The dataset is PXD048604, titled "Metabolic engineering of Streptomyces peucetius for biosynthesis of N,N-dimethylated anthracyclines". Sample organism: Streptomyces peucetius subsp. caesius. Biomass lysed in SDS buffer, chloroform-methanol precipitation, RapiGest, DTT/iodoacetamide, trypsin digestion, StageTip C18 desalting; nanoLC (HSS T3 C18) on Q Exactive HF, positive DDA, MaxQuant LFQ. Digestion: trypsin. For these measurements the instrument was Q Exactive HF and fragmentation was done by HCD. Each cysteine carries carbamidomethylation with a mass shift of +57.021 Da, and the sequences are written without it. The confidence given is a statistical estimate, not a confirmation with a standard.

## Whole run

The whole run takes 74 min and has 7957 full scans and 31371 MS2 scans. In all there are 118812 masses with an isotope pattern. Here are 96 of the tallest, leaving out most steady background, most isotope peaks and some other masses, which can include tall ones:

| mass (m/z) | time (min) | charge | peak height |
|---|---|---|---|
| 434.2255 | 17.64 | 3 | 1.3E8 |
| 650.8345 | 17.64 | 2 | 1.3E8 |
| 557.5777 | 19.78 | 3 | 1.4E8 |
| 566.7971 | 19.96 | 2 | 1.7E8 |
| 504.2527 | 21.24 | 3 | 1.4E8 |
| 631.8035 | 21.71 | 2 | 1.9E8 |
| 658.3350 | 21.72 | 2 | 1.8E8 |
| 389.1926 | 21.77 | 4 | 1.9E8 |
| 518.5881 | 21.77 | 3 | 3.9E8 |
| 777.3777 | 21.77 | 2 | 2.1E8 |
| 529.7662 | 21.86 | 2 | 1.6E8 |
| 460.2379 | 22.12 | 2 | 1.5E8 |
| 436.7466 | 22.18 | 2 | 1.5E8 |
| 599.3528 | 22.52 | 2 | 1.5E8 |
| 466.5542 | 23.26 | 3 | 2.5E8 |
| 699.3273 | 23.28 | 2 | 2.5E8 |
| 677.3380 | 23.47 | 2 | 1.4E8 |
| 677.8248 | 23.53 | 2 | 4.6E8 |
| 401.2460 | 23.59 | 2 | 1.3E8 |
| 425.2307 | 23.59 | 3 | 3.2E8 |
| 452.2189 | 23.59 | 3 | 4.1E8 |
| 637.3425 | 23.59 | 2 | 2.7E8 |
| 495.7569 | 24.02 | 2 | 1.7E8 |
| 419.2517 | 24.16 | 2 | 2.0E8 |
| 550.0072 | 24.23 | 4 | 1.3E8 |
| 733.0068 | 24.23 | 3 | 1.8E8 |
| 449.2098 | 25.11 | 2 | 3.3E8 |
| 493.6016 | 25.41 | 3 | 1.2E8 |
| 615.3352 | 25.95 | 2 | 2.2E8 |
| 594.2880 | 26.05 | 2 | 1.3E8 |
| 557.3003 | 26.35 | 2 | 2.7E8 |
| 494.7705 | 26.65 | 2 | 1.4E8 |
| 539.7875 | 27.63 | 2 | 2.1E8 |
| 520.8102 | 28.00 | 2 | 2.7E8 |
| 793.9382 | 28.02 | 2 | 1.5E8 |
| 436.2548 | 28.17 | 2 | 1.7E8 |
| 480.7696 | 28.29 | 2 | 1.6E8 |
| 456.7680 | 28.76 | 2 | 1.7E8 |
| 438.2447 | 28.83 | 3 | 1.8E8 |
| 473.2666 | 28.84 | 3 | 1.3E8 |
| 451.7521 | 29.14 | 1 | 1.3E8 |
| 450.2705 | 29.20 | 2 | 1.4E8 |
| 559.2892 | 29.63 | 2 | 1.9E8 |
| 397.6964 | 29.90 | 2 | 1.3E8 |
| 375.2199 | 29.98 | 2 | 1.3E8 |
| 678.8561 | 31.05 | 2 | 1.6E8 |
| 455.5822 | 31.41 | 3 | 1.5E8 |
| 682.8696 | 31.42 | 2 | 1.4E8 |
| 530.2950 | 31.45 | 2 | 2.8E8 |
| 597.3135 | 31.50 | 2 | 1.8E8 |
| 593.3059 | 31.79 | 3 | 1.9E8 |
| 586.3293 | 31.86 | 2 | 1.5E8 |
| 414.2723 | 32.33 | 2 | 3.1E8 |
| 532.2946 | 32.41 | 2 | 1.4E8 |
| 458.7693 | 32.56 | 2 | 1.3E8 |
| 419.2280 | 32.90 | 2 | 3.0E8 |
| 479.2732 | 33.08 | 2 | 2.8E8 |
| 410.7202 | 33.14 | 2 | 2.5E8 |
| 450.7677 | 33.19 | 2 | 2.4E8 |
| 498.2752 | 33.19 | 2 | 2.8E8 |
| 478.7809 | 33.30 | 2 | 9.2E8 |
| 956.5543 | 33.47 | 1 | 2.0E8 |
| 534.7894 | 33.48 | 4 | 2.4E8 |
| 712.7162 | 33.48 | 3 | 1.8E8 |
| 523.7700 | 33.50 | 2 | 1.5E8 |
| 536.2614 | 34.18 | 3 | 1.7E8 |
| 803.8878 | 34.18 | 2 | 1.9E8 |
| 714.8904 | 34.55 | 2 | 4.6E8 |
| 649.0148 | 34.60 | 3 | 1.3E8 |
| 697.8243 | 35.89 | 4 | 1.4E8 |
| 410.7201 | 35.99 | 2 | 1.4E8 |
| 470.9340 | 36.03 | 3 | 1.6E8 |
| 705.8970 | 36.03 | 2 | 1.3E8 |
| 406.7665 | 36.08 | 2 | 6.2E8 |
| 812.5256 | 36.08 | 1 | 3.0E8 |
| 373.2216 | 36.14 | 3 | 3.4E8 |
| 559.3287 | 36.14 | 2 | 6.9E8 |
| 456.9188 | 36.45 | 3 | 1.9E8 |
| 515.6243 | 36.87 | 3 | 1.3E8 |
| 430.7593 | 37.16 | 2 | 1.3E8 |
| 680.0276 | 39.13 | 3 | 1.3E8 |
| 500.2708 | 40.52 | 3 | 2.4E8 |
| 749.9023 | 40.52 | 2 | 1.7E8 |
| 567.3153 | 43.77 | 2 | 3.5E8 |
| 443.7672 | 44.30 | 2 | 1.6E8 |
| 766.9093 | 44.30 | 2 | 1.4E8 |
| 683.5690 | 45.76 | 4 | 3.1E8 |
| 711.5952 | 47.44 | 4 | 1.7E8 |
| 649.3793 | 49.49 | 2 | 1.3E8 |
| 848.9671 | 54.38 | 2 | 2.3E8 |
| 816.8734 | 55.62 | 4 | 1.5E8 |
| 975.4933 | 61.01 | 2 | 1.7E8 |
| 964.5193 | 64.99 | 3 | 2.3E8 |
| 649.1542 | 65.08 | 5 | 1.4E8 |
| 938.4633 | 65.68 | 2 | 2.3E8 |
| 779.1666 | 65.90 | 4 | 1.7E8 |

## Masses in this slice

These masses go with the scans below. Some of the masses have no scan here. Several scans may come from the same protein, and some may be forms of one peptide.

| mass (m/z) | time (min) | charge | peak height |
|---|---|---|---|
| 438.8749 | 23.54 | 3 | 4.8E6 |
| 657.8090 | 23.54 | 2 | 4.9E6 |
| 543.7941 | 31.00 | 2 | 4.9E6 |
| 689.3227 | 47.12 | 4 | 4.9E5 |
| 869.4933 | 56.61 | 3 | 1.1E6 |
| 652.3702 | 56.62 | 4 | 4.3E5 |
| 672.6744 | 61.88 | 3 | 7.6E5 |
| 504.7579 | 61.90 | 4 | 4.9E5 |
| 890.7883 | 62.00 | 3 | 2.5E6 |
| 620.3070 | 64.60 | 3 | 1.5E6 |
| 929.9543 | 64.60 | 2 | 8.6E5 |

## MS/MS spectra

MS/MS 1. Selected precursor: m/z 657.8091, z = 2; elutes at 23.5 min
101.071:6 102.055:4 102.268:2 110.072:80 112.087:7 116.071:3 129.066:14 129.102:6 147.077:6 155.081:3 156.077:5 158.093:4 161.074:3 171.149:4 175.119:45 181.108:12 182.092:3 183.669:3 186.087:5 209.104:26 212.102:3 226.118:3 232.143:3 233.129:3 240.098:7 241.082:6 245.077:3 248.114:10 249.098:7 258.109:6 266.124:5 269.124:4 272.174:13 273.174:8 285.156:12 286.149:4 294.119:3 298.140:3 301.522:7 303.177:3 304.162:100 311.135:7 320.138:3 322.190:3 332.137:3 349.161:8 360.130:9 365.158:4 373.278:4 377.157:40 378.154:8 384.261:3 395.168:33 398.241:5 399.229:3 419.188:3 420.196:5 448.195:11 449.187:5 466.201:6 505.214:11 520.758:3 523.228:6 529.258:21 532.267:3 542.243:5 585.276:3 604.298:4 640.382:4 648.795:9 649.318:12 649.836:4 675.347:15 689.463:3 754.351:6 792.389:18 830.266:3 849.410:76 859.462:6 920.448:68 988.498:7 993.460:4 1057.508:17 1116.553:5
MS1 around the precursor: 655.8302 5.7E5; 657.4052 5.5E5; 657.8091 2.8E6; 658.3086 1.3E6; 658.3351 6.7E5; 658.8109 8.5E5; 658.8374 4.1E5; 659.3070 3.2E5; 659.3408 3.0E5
Peaks accounted for: 101.071 [imm(Q)], 102.055 [a1], 110.072 [imm(H)], 112.087 [imm(R-NH3)], 129.066 [internal AG], 155.081 [internal GP], 158.093 [y1-NH3], 175.119 [y1], 181.108 [internal HA-CO], 209.104 [internal HA], 226.118 [internal AGP], 240.098 [b2-H2O], 241.082 [b2-NH3], 245.077 [internal DE], 258.109 [b2], 266.124 [internal QH], 286.149 [y2-H2O], 304.162 [y2], 377.157 [b3-H2O], 395.168 [b3], 419.188 [y3], 448.195 [b4-H2O], 466.201 [b4], 505.214 [b5-H2O], 523.228 [b5], 529.258 [y9²⁺], 792.389 [y6], 849.410 [y7], 920.448 [y8], 1057.508 [y9]
Best candidate: EQHAGPYLDER
Certainty: 99%
Runners-up: none
Source protein: DUF2252 domain-containing protein (OGH68_09000, A0ABY6I3P8)

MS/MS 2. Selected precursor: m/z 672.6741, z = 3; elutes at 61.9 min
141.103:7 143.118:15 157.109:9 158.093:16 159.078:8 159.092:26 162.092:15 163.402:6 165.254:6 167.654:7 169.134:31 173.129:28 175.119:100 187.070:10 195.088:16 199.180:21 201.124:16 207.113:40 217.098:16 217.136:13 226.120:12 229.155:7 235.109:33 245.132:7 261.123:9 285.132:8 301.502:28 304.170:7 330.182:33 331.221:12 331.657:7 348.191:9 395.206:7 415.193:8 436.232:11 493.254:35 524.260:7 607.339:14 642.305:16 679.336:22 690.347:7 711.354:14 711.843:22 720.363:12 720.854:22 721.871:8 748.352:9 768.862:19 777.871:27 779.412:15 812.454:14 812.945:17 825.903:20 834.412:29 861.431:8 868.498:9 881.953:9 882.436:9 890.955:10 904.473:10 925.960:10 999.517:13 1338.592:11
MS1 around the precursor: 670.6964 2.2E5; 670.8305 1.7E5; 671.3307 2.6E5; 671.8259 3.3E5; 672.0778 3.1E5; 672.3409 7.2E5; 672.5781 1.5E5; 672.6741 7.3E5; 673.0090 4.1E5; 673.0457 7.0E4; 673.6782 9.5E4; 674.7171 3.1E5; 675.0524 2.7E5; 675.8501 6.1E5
Peaks accounted for: 157.109 [y1-H2O], 158.093 [y1-NH3], 173.129 [internal SL-CO], 175.119 [y1], 201.124 [internal SL], 207.113 [a2], 217.098 [b2-H2O], 235.109 [b2], 304.170 [y4²⁺], 330.182 [b3-H2O], 331.221 [y2], 348.191 [b3], 607.339 [y4], 711.354 [y11-H2O²⁺], 711.843 [y11-NH3²⁺], 720.363 [y11²⁺], 768.862 [y12-H2O²⁺], 777.871 [y12²⁺], 825.903 [y13-NH3²⁺], 834.412 [y13²⁺], 861.431 [y6-NH3], 881.953 [y14-H2O²⁺], 882.436 [y14-NH3²⁺], 890.955 [y14²⁺], 925.960 [y15-NH3²⁺]
Best candidate: FSLLDSMTEIRDFERR selected as M+1
Certainty: 90%
Runners-up: none
Source protein: DUF2252 domain-containing protein (OGH68_09000, A0ABY6I3P8)

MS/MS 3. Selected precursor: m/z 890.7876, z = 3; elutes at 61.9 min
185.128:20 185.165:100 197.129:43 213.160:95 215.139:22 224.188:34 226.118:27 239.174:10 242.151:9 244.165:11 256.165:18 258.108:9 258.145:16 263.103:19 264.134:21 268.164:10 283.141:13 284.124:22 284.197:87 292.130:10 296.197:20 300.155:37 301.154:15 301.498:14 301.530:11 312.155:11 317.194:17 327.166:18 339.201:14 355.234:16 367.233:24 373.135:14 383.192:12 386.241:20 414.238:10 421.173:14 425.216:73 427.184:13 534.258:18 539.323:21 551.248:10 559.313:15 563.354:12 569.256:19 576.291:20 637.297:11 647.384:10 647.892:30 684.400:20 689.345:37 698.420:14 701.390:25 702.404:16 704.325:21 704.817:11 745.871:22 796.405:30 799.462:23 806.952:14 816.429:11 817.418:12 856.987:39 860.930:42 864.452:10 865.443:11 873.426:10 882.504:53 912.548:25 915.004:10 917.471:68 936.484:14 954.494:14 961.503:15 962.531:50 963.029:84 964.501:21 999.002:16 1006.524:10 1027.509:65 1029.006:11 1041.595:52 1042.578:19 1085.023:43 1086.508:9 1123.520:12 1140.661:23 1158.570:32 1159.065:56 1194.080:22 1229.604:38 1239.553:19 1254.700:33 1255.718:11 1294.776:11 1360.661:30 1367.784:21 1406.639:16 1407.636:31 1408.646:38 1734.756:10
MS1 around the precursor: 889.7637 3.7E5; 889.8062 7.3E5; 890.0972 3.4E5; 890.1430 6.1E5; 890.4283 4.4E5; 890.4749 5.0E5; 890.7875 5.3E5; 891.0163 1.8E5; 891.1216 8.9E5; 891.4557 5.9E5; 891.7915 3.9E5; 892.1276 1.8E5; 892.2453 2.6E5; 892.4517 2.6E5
Peaks accounted for: 185.165 [a2], 213.160 [b2], 256.165 [internal LAA], 284.197 [b3], 355.234 [b4], 425.216 [y3], 576.291 [y10²⁺], 637.297 [y5], 689.345 [y12²⁺], 745.871 [y13²⁺], 796.405 [y14²⁺], 860.930 [y15²⁺], 917.471 [y16²⁺], 999.002 [y17²⁺], 1027.509 [y18²⁺], 1085.023 [y19²⁺], 1158.570 [y20²⁺], 1159.065 [y20²⁺+i], 1194.080 [y21²⁺], 1229.604 [y22²⁺], 1360.661 [y12-NH3]
Best candidate: VLAAFDGYLETLPESSLARPDSYR
Certainty: 99%
Runners-up: none
Source protein: DUF2252 domain-containing protein (OGH68_09000, A0ABY6I3P8)
Likely also present: GVSGILNVEITPEVVVR [z=2] - 414.238 [b5], 698.420 [y6], 799.462 [y7], 912.548 [y8], 1041.595 [y9], 1140.661 [y10], 1254.700 [y11], 1367.784 [y12]

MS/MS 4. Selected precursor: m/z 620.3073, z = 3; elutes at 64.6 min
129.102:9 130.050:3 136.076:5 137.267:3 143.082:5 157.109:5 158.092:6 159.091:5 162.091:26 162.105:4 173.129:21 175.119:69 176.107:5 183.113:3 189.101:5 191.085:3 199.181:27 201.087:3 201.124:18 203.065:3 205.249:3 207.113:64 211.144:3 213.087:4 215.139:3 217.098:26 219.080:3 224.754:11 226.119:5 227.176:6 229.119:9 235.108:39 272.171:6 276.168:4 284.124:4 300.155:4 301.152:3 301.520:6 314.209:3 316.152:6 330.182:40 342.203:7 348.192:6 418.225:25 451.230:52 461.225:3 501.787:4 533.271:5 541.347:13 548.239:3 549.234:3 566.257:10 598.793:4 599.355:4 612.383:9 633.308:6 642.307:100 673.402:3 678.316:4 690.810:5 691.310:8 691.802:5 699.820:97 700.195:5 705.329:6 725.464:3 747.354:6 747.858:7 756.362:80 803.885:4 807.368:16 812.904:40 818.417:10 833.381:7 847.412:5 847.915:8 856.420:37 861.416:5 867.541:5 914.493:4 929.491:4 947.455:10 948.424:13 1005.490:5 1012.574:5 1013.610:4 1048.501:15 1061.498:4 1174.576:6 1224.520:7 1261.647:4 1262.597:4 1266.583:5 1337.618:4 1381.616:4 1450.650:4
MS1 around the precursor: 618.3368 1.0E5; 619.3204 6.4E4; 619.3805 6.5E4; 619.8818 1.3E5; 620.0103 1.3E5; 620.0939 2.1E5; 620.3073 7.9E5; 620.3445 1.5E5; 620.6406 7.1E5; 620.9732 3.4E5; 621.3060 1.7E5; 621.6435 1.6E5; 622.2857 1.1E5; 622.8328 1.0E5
Peaks accounted for: 157.109 [y1-H2O], 158.092 [y1-NH3], 173.129 [internal SL-CO], 175.119 [y1], 183.113 [internal SL-H2O], 191.085 [internal SM-CO], 199.181 [internal LL-CO], 201.124 [internal SL], 203.065 [internal DS], 207.113 [a2], 217.098 [b2-H2O], 219.080 [internal SM], 226.119 [y3²⁺], 227.176 [internal LL], 229.119 [internal LD], 235.108 [b2], 314.209 [internal SLL], 316.152 [internal LDS], 330.182 [b3-H2O], 342.203 [internal LLD], 348.192 [b3], 418.225 [y6²⁺], 451.230 [y3], 533.271 [y8²⁺], 549.234 [y4-NH3], 566.257 [y4], 598.793 [y9²⁺], 633.308 [y10-H2O²⁺], 642.307 [y10²⁺], 690.810 [y11-H2O²⁺], 691.310 [y11-NH3²⁺], 699.820 [y11²⁺], 705.329 [y5-NH3], 747.354 [y12-H2O²⁺], 747.858 [y12-H2O²⁺+i], 756.362 [y12²⁺], 812.904 [y13²⁺], 818.417 [y6-NH3], 847.412 [y14-H2O²⁺], 847.915 [y14-NH3²⁺], 856.420 [y14²⁺], 947.455 [y7-NH3], 1048.501 [y8-NH3], 1266.583 [y10-NH3], 1381.616 [y11-NH3]
Best candidate: FSLLDSMTEIRDFER
Certainty: 99%
Runners-up: none
Source protein: DUF2252 domain-containing protein (OGH68_09000, A0ABY6I3P8)
Likely also present: RTSDFAEIAAALAPIGVR [z=3] - 541.347 [y5], 612.383 [y6], 725.464 [y7], 807.368 [b7], 867.541 [y9]

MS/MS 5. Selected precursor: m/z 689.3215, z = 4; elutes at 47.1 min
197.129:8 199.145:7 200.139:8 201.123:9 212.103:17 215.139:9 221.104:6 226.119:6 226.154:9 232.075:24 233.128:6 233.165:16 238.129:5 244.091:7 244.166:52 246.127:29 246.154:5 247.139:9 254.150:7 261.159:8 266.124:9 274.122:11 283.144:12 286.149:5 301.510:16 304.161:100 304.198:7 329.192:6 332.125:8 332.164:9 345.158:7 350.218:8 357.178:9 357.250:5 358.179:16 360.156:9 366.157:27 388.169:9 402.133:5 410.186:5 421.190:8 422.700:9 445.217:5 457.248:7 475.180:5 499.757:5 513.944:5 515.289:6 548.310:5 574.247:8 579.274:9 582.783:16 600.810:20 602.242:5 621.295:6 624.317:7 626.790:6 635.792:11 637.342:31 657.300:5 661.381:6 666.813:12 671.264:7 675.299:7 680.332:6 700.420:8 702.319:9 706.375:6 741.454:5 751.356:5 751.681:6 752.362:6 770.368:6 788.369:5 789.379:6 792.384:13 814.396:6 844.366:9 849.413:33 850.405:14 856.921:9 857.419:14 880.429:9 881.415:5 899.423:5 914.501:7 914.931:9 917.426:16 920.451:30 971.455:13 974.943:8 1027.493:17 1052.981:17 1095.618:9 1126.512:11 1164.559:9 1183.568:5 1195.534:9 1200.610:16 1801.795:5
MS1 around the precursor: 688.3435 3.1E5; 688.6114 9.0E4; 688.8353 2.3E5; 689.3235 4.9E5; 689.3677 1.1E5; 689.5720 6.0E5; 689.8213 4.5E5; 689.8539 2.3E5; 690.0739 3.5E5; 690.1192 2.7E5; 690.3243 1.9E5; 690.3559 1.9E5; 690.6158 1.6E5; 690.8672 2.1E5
Relative to scan 1, the neutral mass is about 1439.65 Da heavier. The peaks in common include that scan's y2, y6, y7 and y8.
Peaks accounted for: 212.103 [b3-H2O], 226.119 [internal AGP], 266.124 [internal HAG], 286.149 [y2-H2O], 304.161 [y2], 345.158 [internal ACL], 421.190 [internal CLF], 702.319 [y17³⁺], 751.356 [y18³⁺], 792.384 [y6], 849.413 [y7], 856.921 [y14²⁺], 857.419 [y14²⁺+i], 920.451 [y8], 971.455 [y16²⁺], 1052.981 [y17²⁺], 1126.512 [y18²⁺]
Best candidate: GTACLFYNDLEREQHAGPYLDER
Certainty: 90%
Runners-up: none
Source protein: DUF2252 domain-containing protein (OGH68_09000, A0ABY6I3P8)

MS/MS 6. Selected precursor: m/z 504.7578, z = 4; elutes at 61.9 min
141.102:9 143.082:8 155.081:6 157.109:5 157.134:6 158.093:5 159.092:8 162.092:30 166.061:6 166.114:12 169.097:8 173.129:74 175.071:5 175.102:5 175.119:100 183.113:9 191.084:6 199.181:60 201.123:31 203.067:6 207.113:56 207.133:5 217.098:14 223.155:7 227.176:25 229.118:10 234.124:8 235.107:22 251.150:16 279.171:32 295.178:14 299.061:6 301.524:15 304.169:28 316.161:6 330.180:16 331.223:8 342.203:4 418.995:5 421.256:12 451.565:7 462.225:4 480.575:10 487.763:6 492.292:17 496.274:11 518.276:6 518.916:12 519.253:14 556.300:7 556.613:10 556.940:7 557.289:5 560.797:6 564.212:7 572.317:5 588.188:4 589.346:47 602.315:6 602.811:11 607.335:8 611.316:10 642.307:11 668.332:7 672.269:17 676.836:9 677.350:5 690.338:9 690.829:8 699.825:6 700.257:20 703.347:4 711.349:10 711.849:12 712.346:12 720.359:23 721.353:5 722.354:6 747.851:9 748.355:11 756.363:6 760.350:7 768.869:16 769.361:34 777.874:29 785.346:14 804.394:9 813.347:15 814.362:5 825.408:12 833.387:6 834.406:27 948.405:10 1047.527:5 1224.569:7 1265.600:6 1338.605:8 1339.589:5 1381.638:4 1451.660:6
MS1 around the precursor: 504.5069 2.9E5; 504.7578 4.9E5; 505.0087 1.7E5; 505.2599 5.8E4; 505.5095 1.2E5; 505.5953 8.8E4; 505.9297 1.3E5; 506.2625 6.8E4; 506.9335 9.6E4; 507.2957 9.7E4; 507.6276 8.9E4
Peaks accounted for: 157.109 [y1-H2O], 158.093 [y1-NH3], 166.114 [y2²⁺], 173.129 [internal SL-CO], 175.071 [internal DS-CO], 175.119 [y1], 183.113 [internal SL-H2O], 199.181 [internal LL-CO], 201.123 [internal SL], 203.067 [internal DS], 207.113 [a2], 217.098 [b2-H2O], 227.176 [internal LL], 229.118 [internal LD], 235.107 [b2], 304.169 [y4²⁺], 330.180 [b3-H2O], 331.223 [y2], 342.203 [internal LLD], 451.565 [y10³⁺], 480.575 [y11³⁺], 487.763 [y7-NH3²⁺], 496.274 [y7²⁺], 518.916 [y12³⁺], 519.253 [y12³⁺+i], 556.613 [y13³⁺], 560.797 [y8²⁺], 602.315 [y9-H2O²⁺], 602.811 [y9-NH3²⁺], 607.335 [y4], 611.316 [y9²⁺], 668.332 [y10-NH3²⁺], 676.836 [y10²⁺], 711.349 [y11-H2O²⁺], 711.849 [y11-NH3²⁺], 712.346 [y11-NH3²⁺+i], 720.359 [y11²⁺], 722.354 [y5], 768.869 [y12-H2O²⁺], 769.361 [b13-H2O²⁺], 777.874 [y12²⁺], 825.408 [y13-H2O²⁺], 834.406 [y13²⁺]
Best candidate: FSLLDSMTEIRDFERR selected as M+1
Certainty: 99%
Runners-up: none
Source protein: DUF2252 domain-containing protein (OGH68_09000, A0ABY6I3P8)

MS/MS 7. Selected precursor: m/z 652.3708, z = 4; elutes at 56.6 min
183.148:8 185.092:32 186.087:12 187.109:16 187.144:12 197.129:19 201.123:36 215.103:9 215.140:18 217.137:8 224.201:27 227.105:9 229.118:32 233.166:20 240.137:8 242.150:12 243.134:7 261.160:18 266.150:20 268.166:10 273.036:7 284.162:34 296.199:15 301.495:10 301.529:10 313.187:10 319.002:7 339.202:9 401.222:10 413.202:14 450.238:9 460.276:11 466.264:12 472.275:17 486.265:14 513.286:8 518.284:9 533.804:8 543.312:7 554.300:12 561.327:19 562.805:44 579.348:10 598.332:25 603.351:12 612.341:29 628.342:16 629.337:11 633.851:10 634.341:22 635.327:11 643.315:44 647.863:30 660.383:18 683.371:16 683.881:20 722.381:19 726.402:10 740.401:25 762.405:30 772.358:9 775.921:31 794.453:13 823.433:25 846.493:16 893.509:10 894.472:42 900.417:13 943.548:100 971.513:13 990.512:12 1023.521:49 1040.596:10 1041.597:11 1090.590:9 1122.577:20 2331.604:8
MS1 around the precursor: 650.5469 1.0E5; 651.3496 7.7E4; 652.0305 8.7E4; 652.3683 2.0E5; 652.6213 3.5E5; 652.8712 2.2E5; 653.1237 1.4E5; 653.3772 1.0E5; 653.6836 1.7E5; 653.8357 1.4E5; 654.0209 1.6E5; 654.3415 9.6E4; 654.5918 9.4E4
Peaks accounted for: 201.123 [a2], 229.118 [b2], 242.150 [internal VAA], 266.150 [internal PSV-H2O], 284.162 [internal PSV], 313.187 [internal AAVA], 339.202 [b3-H2O], 460.276 [y4], 472.275 [y9²⁺], 518.284 [b10-H2O²⁺], 543.312 [y5-H2O], 554.300 [b11-NH3²⁺], 561.327 [y5], 562.805 [b11²⁺], 612.341 [b12²⁺], 628.342 [b5], 647.863 [b13²⁺], 660.383 [y6], 683.371 [b14²⁺], 683.881 [y14-NH3²⁺], 740.401 [b15²⁺], 775.921 [b16²⁺], 846.493 [y8], 943.548 [y9]
Best candidate: DLKRDPGTVAAVAANALPSVVTIEAK
Certainty: 99%
Runners-up: none

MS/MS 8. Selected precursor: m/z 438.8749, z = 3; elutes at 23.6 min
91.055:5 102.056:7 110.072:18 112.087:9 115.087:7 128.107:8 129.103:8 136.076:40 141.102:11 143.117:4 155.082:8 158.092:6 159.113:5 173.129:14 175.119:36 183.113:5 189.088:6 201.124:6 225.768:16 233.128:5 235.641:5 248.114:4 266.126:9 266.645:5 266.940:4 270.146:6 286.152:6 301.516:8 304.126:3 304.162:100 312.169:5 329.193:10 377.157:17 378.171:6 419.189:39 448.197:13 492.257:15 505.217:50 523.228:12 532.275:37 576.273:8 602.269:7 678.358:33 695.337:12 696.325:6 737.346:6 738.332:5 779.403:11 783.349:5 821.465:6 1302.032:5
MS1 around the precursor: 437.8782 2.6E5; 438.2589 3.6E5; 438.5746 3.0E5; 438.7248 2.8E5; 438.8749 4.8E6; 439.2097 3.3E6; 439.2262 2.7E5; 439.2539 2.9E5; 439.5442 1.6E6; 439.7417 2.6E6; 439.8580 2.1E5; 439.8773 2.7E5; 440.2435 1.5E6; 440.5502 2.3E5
Same neutral mass as scan 1, at another charge and at about the same time. Shared peaks include that scan's b5, y1, y2 and y3.
Peaks accounted for: 102.056 [a1], 110.072 [imm(H)], 112.087 [imm(R-NH3)], 136.076 [imm(Y)], 155.082 [internal GP], 158.092 [y1-NH3], 175.119 [y1], 266.126 [internal QH], 286.152 [y2-H2O], 304.162 [y2], 377.157 [b3-H2O], 419.189 [y3], 448.197 [b4-H2O], 505.217 [b5-H2O], 523.228 [b5], 532.275 [y4], 602.269 [b6-H2O], 695.337 [y5], 783.349 [b7]
Best candidate: EQHAGPYLDER
Certainty: 99%
Runners-up: none
Source protein: DUF2252 domain-containing protein (OGH68_09000, A0ABY6I3P8)
Likely also present: VTSVYPGR [z=2] - 201.124 [b2], 329.193 [y3], 492.257 [y4], 678.358 [y6], 779.403 [y7]

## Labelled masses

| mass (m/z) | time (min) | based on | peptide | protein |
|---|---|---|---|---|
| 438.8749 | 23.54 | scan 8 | EQHAGPYLDER | DUF2252 domain-containing protein (A0ABY6I3P8) |
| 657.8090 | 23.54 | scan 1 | EQHAGPYLDER | DUF2252 domain-containing protein (A0ABY6I3P8) |
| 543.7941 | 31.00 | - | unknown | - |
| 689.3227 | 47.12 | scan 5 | GTACLFYNDLEREQHAGPYLDER | DUF2252 domain-containing protein (A0ABY6I3P8) |
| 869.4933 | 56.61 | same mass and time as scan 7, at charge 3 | DLKRDPGTVAAVAANALPSVVTIEAK | - |
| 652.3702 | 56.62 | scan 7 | DLKRDPGTVAAVAANALPSVVTIEAK | - |
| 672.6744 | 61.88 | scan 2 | FSLLDSMTEIRDFERR selected as M+1 | DUF2252 domain-containing protein (A0ABY6I3P8) |
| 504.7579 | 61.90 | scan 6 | FSLLDSMTEIRDFERR selected as M+1 | DUF2252 domain-containing protein (A0ABY6I3P8) |
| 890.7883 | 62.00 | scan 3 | VLAAFDGYLETLPESSLARPDSYR | DUF2252 domain-containing protein (A0ABY6I3P8) |
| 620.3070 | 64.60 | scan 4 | FSLLDSMTEIRDFER | DUF2252 domain-containing protein (A0ABY6I3P8) |
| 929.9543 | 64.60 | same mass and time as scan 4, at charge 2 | FSLLDSMTEIRDFER | DUF2252 domain-containing protein (A0ABY6I3P8) |

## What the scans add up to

- Scans 1, 2, 3, 4, 5, 6 and 8: 5 peptides of DUF2252 domain-containing protein (OGH68_09000, A0ABY6I3P8). These scans cover residues 51-73, 190-205 and 223-246 of its 441 residues.